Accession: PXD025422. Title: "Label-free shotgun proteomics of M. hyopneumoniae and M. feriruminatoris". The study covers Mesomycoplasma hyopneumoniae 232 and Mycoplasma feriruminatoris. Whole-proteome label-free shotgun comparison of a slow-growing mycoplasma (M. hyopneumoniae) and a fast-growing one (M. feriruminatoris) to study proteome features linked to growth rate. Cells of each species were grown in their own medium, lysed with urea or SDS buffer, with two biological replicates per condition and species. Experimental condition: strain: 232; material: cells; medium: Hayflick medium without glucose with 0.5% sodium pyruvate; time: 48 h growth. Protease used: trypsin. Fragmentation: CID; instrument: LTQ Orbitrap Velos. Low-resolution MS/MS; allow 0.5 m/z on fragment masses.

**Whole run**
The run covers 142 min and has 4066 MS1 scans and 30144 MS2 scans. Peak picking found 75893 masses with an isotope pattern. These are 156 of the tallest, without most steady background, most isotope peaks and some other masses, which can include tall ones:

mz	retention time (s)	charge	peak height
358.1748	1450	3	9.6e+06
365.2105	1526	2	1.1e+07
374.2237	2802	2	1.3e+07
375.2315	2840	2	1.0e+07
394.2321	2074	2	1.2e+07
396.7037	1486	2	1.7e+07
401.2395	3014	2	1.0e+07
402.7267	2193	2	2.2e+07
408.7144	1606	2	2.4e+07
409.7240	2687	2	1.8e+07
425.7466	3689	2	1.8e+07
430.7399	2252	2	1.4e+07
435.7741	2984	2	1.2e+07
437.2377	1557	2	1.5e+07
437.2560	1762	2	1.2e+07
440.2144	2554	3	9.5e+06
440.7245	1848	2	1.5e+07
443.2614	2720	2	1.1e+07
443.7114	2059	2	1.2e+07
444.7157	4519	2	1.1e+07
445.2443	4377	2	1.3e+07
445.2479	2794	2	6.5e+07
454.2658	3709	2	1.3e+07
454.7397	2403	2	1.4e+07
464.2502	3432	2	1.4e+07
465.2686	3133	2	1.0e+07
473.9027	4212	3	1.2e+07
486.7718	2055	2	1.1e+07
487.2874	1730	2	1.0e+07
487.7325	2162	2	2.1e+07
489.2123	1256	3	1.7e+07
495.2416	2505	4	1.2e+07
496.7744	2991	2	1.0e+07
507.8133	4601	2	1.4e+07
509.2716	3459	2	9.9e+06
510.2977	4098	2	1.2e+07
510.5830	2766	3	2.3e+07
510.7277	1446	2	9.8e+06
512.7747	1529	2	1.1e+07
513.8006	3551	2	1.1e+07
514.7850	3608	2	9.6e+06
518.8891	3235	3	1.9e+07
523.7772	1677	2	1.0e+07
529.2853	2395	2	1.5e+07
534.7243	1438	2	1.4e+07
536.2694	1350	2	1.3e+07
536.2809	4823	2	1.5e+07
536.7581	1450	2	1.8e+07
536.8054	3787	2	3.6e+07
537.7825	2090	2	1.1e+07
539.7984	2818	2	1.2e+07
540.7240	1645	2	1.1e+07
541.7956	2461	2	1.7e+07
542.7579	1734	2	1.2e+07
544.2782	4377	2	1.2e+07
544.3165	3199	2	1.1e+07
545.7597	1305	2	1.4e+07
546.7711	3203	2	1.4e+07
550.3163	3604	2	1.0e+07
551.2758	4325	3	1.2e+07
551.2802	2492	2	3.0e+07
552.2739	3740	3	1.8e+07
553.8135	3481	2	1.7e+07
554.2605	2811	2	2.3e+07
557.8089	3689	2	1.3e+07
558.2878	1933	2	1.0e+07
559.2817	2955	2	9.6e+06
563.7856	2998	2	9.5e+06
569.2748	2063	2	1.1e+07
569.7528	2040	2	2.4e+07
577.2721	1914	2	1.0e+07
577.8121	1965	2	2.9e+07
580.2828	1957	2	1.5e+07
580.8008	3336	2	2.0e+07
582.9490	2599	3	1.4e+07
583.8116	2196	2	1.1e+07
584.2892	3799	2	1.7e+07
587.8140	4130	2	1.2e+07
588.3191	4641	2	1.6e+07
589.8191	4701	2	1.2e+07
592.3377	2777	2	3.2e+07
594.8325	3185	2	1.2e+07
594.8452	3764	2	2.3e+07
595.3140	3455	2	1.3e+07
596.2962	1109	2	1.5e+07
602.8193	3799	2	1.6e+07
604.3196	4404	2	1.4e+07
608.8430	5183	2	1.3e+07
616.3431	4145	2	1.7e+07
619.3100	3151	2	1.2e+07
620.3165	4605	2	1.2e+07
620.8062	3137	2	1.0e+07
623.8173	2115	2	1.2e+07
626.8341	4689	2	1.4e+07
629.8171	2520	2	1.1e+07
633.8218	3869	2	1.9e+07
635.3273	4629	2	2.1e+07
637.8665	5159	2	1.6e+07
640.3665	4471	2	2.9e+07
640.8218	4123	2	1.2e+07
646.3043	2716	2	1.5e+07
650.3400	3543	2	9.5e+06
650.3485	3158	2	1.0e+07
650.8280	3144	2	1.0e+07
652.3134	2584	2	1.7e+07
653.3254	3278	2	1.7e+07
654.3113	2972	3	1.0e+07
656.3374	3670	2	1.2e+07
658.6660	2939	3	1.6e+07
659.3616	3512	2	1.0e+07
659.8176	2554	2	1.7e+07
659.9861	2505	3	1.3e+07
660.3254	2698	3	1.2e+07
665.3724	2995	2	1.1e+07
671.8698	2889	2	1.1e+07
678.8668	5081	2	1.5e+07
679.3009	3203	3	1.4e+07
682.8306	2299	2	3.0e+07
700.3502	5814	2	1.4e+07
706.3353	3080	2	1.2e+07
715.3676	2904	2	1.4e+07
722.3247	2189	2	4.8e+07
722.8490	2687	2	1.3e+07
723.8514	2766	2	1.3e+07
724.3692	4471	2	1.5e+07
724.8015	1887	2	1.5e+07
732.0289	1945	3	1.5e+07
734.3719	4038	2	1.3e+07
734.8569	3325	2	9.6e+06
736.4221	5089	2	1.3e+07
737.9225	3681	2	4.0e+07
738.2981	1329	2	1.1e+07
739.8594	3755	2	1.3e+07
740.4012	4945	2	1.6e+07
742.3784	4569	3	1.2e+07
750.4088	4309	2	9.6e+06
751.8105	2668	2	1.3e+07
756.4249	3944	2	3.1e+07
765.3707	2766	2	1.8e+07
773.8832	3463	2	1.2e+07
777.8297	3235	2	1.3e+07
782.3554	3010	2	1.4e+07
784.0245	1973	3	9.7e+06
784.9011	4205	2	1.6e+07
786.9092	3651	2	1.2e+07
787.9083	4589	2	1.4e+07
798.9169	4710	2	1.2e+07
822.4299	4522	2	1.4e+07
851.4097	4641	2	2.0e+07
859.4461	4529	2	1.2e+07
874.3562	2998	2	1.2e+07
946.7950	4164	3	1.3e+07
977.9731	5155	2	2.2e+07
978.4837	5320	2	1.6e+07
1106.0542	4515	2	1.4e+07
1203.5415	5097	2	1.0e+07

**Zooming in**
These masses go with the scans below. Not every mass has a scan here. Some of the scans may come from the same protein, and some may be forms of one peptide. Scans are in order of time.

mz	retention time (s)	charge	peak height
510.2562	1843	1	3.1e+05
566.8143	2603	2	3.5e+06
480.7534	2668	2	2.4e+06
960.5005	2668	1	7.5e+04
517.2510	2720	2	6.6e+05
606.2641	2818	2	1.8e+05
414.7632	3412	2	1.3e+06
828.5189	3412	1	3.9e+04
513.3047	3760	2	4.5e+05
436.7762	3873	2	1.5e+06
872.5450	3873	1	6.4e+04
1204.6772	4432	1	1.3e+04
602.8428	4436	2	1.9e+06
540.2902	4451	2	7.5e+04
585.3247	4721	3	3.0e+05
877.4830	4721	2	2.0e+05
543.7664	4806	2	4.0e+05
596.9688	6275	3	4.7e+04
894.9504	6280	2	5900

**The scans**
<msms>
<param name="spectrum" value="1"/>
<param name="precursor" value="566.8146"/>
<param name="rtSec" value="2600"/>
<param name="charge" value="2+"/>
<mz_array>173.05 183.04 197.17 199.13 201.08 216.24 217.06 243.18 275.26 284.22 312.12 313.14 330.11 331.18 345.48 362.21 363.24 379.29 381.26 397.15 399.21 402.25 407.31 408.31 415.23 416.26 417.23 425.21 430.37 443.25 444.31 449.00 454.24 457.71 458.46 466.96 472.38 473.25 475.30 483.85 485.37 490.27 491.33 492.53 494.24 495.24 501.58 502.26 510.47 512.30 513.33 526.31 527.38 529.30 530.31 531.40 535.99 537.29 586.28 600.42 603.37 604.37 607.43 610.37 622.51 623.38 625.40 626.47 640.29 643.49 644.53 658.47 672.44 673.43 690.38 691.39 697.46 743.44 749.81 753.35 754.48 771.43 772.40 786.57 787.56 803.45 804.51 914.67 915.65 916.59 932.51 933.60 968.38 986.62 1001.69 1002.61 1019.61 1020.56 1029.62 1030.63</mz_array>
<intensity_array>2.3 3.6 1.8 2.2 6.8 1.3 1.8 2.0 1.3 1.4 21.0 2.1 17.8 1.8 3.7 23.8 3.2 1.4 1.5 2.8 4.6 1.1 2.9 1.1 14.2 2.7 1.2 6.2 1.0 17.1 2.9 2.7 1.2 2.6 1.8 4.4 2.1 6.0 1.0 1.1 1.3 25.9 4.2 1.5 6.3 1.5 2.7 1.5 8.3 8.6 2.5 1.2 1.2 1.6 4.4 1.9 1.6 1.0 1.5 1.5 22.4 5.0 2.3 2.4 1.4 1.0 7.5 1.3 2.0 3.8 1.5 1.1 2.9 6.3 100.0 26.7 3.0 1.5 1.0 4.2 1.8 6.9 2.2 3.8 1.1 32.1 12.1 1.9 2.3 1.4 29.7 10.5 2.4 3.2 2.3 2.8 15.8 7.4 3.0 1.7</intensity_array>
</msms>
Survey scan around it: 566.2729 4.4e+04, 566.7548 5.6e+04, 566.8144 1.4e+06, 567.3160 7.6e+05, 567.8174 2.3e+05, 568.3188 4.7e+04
Peptide: ISEISIQSQK
ID confidence: near certain
From: Large ribosomal subunit protein uL4 (rplD, Q601L4, Mesomycoplasma hyopneumoniae)
Peak identities:
362.21 → y3 +SQK
490.27 → y4 +Q
603.37 → y5 +I
690.38 → y6 +S
803.45 → y7 +I
932.51 → y8 +E
1019.61 → y9 +S
510.47 → y9²⁺
201.08 → b2 +IS
330.11 → b3 +E
443.25 → b4 +I
530.31 → b5 +S
643.49 → b6 +I
771.43 → b7 +Q
986.62 → b9 +SQ
473.25 → y4-NH3
672.44 → y6-H2O
673.43 → y6-NH3
1002.61 → y9-NH3
183.04 → b2-H2O
312.12 → b3-H2O
425.21 → b4-H2O
512.30 → b5-H2O
625.40 → b6-H2O
753.35 → b7-H2O
173.05 → a2
415.23 → a4
363.24 → y3 13C
444.31 → b4 13C
491.33 → y4 13C
513.33 → b5-H2O 13C
531.40 → b5 13C
604.37 → y5 13C
626.47 → b6-H2O 13C
644.53 → b6 13C
691.39 → y6 13C
772.40 → b7 13C
804.51 → y7 13C
933.60 → y8 13C
1020.56 → y9 13C

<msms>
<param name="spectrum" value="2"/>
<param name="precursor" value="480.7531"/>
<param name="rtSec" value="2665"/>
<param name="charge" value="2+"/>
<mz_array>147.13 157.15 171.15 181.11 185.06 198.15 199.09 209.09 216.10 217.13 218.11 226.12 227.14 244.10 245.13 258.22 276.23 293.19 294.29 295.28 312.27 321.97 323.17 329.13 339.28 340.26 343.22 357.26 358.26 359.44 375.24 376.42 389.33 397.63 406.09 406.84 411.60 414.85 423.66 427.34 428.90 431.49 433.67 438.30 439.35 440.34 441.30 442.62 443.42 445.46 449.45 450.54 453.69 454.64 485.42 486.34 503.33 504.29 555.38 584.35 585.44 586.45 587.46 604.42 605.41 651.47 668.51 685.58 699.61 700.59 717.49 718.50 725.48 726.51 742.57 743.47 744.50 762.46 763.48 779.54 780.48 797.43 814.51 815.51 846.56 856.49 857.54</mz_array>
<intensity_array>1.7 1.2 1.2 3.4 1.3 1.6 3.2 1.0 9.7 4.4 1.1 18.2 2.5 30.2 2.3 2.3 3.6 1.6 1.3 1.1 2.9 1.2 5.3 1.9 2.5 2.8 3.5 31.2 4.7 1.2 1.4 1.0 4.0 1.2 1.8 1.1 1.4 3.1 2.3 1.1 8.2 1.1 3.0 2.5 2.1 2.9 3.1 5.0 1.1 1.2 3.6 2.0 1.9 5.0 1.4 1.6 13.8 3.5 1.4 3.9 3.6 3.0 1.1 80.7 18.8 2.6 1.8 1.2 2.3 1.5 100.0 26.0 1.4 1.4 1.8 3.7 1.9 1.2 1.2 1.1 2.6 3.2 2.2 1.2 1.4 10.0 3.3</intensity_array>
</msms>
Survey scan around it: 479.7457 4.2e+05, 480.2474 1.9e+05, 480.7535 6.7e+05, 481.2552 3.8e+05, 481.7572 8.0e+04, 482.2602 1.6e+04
Peptide: NEITNLEK
ID confidence: near certain
From: Large ribosomal subunit protein uL4 (rplD, Q601L4, Mesomycoplasma hyopneumoniae)
Peak identities:
276.23 → y2 +EK
389.33 → y3 +L
503.33 → y4 +N
604.42 → y5 +T
717.49 → y6 +I
244.10 → b2 +NE
357.26 → b3 +I
814.51 → b7
258.22 → y2-H2O
226.12 → b2-H2O
339.28 → b3-H2O
340.26 → b3-NH3
440.34 → b4-H2O
441.30 → b4-NH3
797.43 → b7-NH3
216.10 → a2
358.26 → b3 13C
504.29 → y4 13C
605.41 → y5 13C
718.50 → y6 13C
815.51 → b7 13C

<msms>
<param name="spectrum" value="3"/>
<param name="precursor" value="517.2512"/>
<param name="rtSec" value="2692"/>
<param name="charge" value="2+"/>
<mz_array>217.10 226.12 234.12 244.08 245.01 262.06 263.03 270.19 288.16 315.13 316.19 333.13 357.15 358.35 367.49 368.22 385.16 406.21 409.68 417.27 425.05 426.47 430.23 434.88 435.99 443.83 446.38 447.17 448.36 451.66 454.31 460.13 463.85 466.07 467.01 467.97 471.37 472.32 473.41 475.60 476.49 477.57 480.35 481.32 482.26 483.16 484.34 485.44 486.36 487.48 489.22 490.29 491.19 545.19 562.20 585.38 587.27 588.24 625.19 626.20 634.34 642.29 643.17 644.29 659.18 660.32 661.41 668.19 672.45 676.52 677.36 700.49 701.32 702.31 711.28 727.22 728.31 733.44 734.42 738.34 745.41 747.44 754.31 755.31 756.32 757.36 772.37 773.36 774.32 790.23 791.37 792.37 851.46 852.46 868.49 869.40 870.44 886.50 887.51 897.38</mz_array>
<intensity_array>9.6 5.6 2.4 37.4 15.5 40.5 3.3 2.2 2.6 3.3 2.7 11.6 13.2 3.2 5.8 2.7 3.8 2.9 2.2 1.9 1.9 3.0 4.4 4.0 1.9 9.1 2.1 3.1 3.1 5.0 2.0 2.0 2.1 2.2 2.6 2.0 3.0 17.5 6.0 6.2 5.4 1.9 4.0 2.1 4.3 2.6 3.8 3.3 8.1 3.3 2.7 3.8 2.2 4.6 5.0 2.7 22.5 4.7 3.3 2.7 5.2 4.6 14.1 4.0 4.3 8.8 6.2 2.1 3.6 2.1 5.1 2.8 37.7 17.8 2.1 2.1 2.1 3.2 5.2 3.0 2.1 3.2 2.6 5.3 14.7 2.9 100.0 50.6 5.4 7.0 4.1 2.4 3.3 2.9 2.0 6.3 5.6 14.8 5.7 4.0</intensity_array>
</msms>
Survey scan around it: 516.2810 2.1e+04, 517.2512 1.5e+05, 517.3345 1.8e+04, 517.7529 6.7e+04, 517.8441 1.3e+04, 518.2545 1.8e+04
Peptide: FNANDDLPK
ID confidence: near certain
From: Large ribosomal subunit protein uL4 (rplD, Q601L4, Mesomycoplasma hyopneumoniae)
Peak identities:
244.08 → y2 +PK
357.15 → y3 +L
472.32 → y4 +D
587.27 → y5 +D
701.32 → y6 +N
772.37 → y7 +A
886.50 → y8 +N
443.83 → y8²⁺
262.06 → b2 +FN
333.13 → b3 +A
447.17 → b4 +N
562.20 → b5 +D
677.36 → b6 +D
790.23 → b7 +L
315.13 → b3-H2O
545.19 → b5-NH3
659.18 → b6-H2O
660.32 → b6-NH3
234.12 → a2
358.35 → y3 13C
473.41 → y4 13C
588.24 → y5 13C
702.31 → y6 13C
773.36 → y7 13C
791.37 → b7 13C

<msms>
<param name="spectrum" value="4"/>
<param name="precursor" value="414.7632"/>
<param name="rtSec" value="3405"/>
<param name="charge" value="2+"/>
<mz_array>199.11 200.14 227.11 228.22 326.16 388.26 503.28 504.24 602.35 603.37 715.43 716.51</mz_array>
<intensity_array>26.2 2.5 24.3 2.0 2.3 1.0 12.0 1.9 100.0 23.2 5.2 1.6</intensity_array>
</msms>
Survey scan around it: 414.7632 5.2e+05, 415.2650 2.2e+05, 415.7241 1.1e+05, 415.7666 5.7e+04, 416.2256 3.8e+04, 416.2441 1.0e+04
Peptide: LLVDQLK
ID confidence: near certain
From: Large ribosomal subunit protein uL4 (rplD, Q601L4, Mesomycoplasma hyopneumoniae)
Peak identities:
388.26 → y3 +QLK
503.28 → y4 +D
602.35 → y5 +V
715.43 → y6 +L
227.11 → b2 +LL
326.16 → b3 +V
199.11 → a2
504.24 → y4 13C
603.37 → y5 13C
716.51 → y6 13C

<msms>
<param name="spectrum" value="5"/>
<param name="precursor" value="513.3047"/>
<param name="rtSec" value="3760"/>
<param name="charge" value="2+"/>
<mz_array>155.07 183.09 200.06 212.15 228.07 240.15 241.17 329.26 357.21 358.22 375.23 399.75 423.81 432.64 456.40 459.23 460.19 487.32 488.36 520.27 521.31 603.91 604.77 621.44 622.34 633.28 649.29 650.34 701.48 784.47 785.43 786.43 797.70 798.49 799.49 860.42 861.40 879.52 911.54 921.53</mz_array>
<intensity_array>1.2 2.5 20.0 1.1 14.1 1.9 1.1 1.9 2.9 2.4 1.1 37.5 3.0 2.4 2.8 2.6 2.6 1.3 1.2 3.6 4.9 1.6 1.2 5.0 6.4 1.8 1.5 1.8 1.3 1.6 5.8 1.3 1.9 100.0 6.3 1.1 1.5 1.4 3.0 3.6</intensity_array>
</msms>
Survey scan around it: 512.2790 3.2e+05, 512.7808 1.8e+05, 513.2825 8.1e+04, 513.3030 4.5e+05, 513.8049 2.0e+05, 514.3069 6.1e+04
Peptide: NLPNVELVK
ID confidence: near certain
From: Large ribosomal subunit protein uL4 (rplD, Q601L4, Mesomycoplasma hyopneumoniae)
Peak identities:
798.49 → y7
399.75 → y7²⁺
911.54 → y8 +L
456.40 → y8²⁺
228.07 → b2 +NL
520.27 → b5-H2O
521.31 → b5-NH3
200.06 → a2
799.49 → y7 13C

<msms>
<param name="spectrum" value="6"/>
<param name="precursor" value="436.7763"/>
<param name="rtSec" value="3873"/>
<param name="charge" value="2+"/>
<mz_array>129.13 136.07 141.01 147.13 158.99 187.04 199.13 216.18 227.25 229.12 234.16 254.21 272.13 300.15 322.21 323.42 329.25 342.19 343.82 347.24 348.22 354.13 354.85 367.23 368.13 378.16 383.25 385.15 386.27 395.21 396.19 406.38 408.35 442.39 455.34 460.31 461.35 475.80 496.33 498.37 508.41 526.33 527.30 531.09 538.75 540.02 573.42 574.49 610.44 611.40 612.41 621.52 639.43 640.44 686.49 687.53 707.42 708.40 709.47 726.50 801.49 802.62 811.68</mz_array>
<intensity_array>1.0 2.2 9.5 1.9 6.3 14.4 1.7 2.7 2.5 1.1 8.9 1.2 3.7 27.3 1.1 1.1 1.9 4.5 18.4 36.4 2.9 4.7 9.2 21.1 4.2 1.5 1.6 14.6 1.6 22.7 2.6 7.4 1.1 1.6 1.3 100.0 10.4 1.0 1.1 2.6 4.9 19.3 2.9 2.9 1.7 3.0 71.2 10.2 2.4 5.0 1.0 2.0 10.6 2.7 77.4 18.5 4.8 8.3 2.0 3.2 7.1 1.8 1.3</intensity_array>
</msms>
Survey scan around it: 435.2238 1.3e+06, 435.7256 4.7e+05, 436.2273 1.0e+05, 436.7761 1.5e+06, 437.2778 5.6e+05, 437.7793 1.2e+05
Peptide: ADLLIISK
ID confidence: near certain
From: Large ribosomal subunit protein uL4 (rplD, Q601L4, Mesomycoplasma hyopneumoniae)
Peak identities:
147.13 → y1 +K
234.16 → y2 +S
347.24 → y3 +I
460.31 → y4 +I
573.42 → y5 +L
686.49 → y6 +L
343.82 → y6²⁺
801.49 → y7 +D
187.04 → b2 +AD
300.15 → b3 +L
526.33 → b5 +LI
639.43 → b6 +I
726.50 → b7 +S
216.18 → y2-H2O
395.21 → b4-H2O
508.41 → b5-H2O
621.52 → b6-H2O
708.40 → b7-H2O
158.99 → a2
272.13 → a3
498.37 → a5
611.40 → a6
396.19 → b4-H2O 13C
461.35 → y4 13C
527.30 → b5 13C
574.49 → y5 13C
640.44 → b6 13C
687.53 → y6 13C
709.47 → b7-H2O 13C
802.62 → y7 13C

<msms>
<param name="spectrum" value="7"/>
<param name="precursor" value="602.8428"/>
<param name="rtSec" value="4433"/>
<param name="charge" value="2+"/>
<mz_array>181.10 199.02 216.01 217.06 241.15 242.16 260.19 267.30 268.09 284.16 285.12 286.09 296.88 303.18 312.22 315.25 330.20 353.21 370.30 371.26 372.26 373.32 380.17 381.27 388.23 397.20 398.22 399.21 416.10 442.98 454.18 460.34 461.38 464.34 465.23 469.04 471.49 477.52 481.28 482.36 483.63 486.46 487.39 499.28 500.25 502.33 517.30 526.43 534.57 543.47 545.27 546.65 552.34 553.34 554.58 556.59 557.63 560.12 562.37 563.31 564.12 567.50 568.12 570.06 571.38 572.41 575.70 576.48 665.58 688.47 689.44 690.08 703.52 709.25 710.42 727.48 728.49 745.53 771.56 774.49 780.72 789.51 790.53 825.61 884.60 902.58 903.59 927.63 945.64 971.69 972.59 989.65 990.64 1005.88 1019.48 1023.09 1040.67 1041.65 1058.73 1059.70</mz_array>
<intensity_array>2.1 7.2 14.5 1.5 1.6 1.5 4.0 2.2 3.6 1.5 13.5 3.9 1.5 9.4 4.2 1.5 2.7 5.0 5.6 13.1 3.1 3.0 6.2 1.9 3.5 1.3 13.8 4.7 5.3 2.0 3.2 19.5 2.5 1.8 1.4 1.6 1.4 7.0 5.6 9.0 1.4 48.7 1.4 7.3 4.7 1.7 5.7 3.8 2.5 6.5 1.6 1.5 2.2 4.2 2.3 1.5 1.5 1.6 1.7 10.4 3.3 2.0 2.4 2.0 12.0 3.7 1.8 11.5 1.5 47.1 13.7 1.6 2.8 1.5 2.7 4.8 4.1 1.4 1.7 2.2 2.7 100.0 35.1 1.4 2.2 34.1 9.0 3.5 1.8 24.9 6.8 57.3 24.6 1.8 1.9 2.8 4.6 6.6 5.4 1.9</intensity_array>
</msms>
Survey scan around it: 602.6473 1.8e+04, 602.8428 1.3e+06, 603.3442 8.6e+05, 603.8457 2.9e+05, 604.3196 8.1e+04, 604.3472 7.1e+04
Peptide: TNSLTVESLIK
ID confidence: near certain
From: Large ribosomal subunit protein uL4 (rplD, Q601L4, Mesomycoplasma hyopneumoniae)
Peak identities:
260.19 → y2 +IK
373.32 → y3 +L
460.34 → y4 +S
688.47 → y6 +VE
789.51 → y7 +T
902.58 → y8 +L
989.65 → y9 +S
552.34 → y10²⁺ +N
216.01 → b2 +TN
303.18 → b3 +S
517.30 → b5 +LT
1058.73 → b10
571.38 → y5-H2O
884.60 → y8-H2O
971.69 → y9-H2O
486.46 → y9-H2O²⁺
199.02 → b2-NH3
285.12 → b3-H2O
398.22 → b4-H2O
499.28 → b5-H2O
727.48 → b7-H2O
1040.67 → b10-H2O
1041.65 → b10-NH3
388.23 → a4
461.38 → y4 13C
689.44 → y6 13C
790.53 → y7 13C
903.59 → y8 13C
990.64 → y9 13C
1059.70 → b10 13C

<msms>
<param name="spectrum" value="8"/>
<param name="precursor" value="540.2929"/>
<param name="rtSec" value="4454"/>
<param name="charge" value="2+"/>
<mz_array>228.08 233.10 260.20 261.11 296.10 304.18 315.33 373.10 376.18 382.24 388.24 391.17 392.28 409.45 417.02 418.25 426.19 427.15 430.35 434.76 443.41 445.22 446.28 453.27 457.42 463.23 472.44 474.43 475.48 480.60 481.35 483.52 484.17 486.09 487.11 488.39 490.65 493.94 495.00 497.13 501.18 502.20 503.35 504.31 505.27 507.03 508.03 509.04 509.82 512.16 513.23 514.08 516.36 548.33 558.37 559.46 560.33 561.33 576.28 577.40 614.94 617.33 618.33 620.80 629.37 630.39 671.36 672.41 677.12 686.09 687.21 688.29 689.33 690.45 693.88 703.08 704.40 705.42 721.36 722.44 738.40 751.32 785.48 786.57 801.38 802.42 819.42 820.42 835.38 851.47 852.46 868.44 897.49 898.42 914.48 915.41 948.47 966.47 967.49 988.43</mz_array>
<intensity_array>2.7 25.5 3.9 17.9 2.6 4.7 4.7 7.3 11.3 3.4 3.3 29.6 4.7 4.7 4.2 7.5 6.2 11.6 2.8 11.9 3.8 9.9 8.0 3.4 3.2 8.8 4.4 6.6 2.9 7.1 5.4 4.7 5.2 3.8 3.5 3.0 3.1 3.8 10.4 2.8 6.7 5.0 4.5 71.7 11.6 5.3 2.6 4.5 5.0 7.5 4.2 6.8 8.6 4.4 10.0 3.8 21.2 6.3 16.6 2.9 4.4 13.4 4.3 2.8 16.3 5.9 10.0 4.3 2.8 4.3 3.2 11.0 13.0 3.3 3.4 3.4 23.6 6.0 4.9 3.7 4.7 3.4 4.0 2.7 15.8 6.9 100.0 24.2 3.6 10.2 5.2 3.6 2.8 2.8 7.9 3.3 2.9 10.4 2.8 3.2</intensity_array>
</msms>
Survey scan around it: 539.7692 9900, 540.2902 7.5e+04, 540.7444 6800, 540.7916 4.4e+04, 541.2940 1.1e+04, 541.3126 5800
Peptide: IFDSILSER
ID confidence: near certain
From: Large ribosomal subunit protein uL4 (rplD, Q601L4, Mesomycoplasma hyopneumoniae)
Peak identities:
304.18 → y2 +ER
391.17 → y3 +S
504.31 → y4 +L
617.33 → y5 +I
704.40 → y6 +S
819.42 → y7 +D
966.47 → y8 +F
261.11 → b2 +IF
376.18 → b3 +D
463.23 → b4 +S
576.28 → b5 +I
689.33 → b6 +L
801.38 → y7-H2O
948.47 → y8-H2O
445.22 → b4-H2O
558.37 → b5-H2O
671.36 → b6-H2O
233.10 → a2
392.28 → y3 13C
505.27 → y4 13C
559.46 → b5-H2O 13C
577.40 → b5 13C
618.33 → y5 13C
672.41 → b6-H2O 13C
690.45 → b6 13C
705.42 → y6 13C
820.42 → y7 13C
967.49 → y8 13C

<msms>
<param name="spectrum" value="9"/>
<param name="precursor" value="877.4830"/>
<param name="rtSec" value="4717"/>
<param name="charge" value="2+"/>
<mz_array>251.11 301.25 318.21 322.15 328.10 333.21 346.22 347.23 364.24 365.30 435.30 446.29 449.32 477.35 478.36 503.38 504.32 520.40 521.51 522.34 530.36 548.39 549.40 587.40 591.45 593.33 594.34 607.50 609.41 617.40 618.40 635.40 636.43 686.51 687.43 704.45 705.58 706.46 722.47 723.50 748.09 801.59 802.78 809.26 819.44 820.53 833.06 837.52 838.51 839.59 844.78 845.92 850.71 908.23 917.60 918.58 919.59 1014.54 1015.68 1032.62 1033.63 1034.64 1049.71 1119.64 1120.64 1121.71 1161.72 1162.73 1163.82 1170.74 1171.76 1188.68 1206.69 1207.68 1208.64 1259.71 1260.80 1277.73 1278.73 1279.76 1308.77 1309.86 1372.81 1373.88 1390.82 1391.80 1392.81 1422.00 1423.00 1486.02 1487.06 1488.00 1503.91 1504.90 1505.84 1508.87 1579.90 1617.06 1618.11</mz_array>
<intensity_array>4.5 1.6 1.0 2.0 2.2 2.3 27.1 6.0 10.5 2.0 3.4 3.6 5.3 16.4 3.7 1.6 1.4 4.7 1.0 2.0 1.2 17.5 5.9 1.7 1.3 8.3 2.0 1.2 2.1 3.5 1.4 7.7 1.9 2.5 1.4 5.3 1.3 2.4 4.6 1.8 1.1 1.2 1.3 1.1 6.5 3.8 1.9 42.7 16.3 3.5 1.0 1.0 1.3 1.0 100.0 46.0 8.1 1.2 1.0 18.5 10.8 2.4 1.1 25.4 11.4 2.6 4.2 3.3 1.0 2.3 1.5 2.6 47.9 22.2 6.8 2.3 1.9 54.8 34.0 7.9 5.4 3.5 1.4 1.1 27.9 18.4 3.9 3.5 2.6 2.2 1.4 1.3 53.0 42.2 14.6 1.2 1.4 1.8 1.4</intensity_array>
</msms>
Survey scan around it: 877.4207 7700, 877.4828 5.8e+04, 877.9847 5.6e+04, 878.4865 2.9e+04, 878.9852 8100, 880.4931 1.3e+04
Peptide: HILIASSDPNLFLSAR
ID confidence: near certain
From: Large ribosomal subunit protein uL4 (rplD, Q601L4, Mesomycoplasma hyopneumoniae)
Peak identities:
333.21 → y3 +SAR
446.29 → y4 +L
593.33 → y5 +F
706.46 → y6 +L
820.53 → y7 +N
917.60 → y8 +P
1032.62 → y9 +D
1119.64 → y10 +S
1206.69 → y11 +S
1277.73 → y12 +A
1390.82 → y13 +I
1503.91 → y14 +L
251.11 → b2 +HI
364.24 → b3 +L
477.35 → b4 +I
548.39 → b5 +A
635.40 → b6 +S
722.47 → b7 +S
837.52 → b8 +D
1161.72 → b11 +PNL
1308.77 → b12 +F
1508.87 → b14 +LS
1579.90 → b15 +A
1188.68 → y11-H2O
1259.71 → y12-H2O
346.22 → b3-H2O
617.40 → b6-H2O
704.45 → b7-H2O
819.44 → b8-H2O
449.32 → a4
520.40 → a5
365.30 → b3 13C
478.36 → b4 13C
549.40 → b5 13C
594.34 → y5 13C
618.40 → b6-H2O 13C
636.43 → b6 13C
705.58 → b7-H2O 13C
723.50 → b7 13C
838.51 → b8 13C
918.58 → y8 13C
1033.63 → y9 13C
1120.64 → y10 13C
1162.73 → b11 13C
1207.68 → y11 13C
1260.80 → y12-H2O 13C
1278.73 → y12 13C
1309.86 → b12 13C
1391.80 → y13 13C
1504.90 → y14 13C

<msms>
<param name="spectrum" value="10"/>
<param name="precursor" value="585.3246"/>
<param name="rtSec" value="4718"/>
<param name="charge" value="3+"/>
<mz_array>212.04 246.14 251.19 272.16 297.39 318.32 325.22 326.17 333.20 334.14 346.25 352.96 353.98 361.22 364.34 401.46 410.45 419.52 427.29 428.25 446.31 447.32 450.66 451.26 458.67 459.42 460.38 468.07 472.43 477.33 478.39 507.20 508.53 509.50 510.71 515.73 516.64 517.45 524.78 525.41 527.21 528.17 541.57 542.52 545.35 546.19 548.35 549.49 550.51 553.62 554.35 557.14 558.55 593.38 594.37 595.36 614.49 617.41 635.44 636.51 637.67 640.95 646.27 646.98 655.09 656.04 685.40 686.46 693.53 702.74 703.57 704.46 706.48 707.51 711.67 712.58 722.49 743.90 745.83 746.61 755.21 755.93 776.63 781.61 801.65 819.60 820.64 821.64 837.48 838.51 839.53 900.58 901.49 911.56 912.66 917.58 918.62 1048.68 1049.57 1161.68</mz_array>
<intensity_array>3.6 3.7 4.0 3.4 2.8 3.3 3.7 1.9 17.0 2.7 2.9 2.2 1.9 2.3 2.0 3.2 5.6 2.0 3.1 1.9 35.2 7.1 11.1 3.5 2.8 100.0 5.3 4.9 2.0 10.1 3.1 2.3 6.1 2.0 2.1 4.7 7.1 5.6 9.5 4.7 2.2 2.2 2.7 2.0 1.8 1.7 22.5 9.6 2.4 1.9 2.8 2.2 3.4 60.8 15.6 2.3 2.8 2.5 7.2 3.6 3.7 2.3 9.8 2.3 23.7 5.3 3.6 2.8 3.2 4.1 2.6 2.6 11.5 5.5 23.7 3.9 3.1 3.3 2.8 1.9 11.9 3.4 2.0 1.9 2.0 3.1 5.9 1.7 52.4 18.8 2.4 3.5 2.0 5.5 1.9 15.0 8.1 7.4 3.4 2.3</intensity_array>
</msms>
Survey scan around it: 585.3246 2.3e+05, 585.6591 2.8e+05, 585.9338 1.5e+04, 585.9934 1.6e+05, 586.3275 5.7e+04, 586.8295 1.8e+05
Same neutral mass as scan 9, in a different charge state and at about the same time. Recurring here: that scan's b7, b8, b11, y3, y4, y5, y6 and y8.
Peptide: HILIASSDPNLFLSAR
ID confidence: near certain
From: Large ribosomal subunit protein uL4 (rplD, Q601L4, Mesomycoplasma hyopneumoniae)
Peak identities:
246.14 → y2 +AR
333.20 → y3 +S
446.31 → y4 +L
593.38 → y5 +F
706.48 → y6 +L
917.58 → y8 +PN
459.42 → y8²⁺
251.19 → b2 +HI
364.34 → b3 +L
477.33 → b4 +I
548.35 → b5 +A
635.44 → b6 +S
722.49 → b7 +S
837.48 → b8 +D
1048.68 → b10 +PN
524.78 → b10²⁺
1161.68 → b11 +L
655.09 → b12²⁺ +F
711.67 → b13²⁺ +L
755.21 → b14²⁺ +S
346.25 → b3-H2O
617.41 → b6-H2O
704.46 → b7-H2O
646.27 → b12-H2O²⁺ or b12-NH3²⁺
447.32 → y4 13C
478.39 → b4 13C
549.49 → b5 13C
594.37 → y5 13C
636.51 → b6 13C
707.51 → y6 13C
838.51 → b8 13C
918.62 → y8 13C
1049.57 → b10 13C

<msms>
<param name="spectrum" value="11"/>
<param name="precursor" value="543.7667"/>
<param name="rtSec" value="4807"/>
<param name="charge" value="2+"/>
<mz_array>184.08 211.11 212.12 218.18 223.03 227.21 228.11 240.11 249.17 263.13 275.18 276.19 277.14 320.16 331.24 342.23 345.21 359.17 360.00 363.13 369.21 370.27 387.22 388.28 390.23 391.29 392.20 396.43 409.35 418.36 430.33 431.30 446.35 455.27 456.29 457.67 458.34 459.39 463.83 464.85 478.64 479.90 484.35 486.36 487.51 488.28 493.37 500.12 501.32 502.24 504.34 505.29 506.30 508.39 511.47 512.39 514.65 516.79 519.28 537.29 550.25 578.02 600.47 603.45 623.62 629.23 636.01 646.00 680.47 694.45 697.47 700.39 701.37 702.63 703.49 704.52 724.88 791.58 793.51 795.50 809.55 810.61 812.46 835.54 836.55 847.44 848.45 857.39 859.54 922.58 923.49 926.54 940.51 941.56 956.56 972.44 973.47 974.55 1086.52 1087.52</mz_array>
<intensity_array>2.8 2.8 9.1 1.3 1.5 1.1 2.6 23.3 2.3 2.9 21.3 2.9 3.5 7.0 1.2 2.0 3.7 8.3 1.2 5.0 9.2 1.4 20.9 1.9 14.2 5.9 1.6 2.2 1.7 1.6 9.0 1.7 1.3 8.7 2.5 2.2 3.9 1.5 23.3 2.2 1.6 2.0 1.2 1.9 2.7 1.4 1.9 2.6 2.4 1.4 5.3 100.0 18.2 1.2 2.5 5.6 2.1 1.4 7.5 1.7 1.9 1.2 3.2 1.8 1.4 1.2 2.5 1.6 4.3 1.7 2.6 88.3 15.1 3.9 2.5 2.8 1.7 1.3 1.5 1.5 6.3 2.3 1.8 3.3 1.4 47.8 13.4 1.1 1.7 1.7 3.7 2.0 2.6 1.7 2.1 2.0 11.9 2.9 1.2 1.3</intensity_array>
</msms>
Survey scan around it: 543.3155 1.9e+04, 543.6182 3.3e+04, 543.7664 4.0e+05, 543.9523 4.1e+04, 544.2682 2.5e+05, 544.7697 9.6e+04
Peptide: none found

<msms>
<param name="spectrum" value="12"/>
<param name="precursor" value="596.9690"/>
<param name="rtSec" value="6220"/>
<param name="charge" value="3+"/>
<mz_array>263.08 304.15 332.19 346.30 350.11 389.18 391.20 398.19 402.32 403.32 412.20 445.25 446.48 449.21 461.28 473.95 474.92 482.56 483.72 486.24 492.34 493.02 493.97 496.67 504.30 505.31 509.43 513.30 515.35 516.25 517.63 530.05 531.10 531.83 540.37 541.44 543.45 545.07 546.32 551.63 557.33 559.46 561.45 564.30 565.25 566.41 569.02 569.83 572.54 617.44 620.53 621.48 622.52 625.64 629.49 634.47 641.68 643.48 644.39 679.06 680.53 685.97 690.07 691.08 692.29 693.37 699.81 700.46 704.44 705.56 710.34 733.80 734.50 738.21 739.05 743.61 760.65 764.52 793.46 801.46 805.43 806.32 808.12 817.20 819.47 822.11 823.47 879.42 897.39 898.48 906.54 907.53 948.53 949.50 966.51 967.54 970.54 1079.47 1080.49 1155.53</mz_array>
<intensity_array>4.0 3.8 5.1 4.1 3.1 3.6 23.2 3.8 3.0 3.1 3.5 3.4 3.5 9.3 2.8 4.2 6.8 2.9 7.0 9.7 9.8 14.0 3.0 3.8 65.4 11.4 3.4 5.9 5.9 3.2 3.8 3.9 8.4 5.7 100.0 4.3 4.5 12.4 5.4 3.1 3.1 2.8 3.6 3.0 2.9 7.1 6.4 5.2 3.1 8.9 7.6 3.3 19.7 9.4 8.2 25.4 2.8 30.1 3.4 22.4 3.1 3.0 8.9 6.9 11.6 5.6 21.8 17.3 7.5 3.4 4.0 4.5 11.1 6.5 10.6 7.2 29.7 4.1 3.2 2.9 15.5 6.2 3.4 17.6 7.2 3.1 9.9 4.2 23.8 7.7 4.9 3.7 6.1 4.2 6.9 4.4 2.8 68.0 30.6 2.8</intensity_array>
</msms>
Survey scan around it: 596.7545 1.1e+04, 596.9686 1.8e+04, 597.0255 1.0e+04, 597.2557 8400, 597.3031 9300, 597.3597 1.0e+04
Against scan 8, this peptide measures about 709.31 Da heavier. Recurring here: that scan's y2, y3, y4, y5, y7 and y8. Shifted by that mass: that scan's b2 to 970.54 (b8 here).
Peptide: EPHFQAIFDSILSER
ID confidence: near certain
From: Large ribosomal subunit protein uL4 (rplD, Q601L4, Mesomycoplasma hyopneumoniae)
Peak identities:
304.15 → y2 +ER
391.20 → y3 +S
504.30 → y4 +L
617.44 → y5 +I
819.47 → y7 +DS
966.51 → y8 +F
1079.47 → y9 +I
540.37 → y9²⁺
710.34 → b6
823.47 → b7 +I
970.54 → b8 +F
643.48 → b11²⁺ +DSI
699.81 → b12²⁺ +L
692.29 → b6-H2O
805.43 → b7-H2O
634.47 → b11-H2O²⁺
734.50 → b13-H2O²⁺
486.24 → y4-H2O or b8²⁺
505.31 → y4 13C
806.32 → b7-H2O 13C
967.54 → y8 13C
1080.49 → y9 13C

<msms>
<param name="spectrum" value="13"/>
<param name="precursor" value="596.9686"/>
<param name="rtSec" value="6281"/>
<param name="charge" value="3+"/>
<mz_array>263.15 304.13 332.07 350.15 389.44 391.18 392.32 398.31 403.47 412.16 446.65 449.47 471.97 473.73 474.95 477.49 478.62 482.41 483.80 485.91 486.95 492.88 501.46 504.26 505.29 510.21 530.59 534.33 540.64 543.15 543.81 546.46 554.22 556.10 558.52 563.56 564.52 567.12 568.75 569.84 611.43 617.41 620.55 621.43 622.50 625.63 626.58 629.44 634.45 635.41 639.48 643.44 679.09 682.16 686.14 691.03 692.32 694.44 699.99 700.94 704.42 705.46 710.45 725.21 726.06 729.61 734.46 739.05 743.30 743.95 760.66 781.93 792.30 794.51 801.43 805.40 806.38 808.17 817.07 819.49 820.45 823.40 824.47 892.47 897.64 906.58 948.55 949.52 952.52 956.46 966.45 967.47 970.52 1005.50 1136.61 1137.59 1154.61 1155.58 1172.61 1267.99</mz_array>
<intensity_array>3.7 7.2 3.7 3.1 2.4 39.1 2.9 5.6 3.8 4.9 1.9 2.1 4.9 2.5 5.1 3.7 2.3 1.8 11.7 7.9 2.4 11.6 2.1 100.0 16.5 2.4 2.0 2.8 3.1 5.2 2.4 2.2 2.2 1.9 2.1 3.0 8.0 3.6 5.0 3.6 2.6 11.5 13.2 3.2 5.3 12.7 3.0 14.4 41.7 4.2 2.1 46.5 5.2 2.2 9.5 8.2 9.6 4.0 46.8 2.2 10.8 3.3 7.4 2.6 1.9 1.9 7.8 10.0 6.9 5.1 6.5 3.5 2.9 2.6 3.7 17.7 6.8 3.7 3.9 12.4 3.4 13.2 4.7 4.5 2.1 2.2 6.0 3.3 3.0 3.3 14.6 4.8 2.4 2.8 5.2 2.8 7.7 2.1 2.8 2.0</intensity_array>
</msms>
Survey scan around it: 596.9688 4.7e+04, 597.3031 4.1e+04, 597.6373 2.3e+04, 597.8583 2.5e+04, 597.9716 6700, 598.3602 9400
Same precursor as scan 12. Shared peaks include that scan's b11²⁺, b12²⁺, y2, y3, y4, y5, y7 and y8.
Peptide: EPHFQAIFDSILSER
ID confidence: near certain
From: Large ribosomal subunit protein uL4 (rplD, Q601L4, Mesomycoplasma hyopneumoniae)
Peak identities:
304.13 → y2 +ER
391.18 → y3 +S
504.26 → y4 +L
617.41 → y5 +I
704.42 → y6 +S
819.49 → y7 +D
966.45 → y8 +F
483.80 → y8²⁺
781.93 → y13²⁺
710.45 → b6
823.40 → b7 +I
412.16 → b7²⁺
970.52 → b8 +F
1172.61 → b10 +DS
643.44 → b11²⁺ +I
699.99 → b12²⁺ +L
692.32 → b6-H2O
805.40 → b7-H2O
634.45 → b11-H2O²⁺
691.03 → b12-H2O²⁺
392.32 → y3 13C
505.29 → y4 13C
705.46 → y6 13C
820.45 → y7 13C
824.47 → b7 13C
967.47 → y8 13C

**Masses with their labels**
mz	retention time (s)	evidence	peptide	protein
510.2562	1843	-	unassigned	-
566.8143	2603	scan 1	ISEISIQSQK	rplD
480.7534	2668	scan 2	NEITNLEK	rplD
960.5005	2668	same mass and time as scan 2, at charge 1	NEITNLEK	rplD
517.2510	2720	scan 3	FNANDDLPK	rplD
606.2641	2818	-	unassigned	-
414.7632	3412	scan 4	LLVDQLK	rplD
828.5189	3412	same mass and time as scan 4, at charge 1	LLVDQLK	rplD
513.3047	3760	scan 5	NLPNVELVK	rplD
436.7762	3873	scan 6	ADLLIISK	rplD
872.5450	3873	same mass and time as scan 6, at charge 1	ADLLIISK	rplD
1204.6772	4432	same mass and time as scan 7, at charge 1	TNSLTVESLIK	rplD
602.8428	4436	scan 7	TNSLTVESLIK	rplD
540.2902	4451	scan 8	IFDSILSER	rplD
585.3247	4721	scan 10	HILIASSDPNLFLSAR	rplD
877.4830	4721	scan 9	HILIASSDPNLFLSAR	rplD
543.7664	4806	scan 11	unassigned	-
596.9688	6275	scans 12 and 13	EPHFQAIFDSILSER	rplD
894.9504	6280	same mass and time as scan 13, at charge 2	EPHFQAIFDSILSER	rplD

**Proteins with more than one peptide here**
- Scans 1, 2, 3, 4, 5, 6, 7, 8, 9, 10, 12 and 13: 10 peptides of Large ribosomal subunit protein uL4 (rplD, Q601L4, Mesomycoplasma hyopneumoniae). These scans cover residues 4-13, 20-28, 35-49, 146-152 and 161-212 of its 214 residues.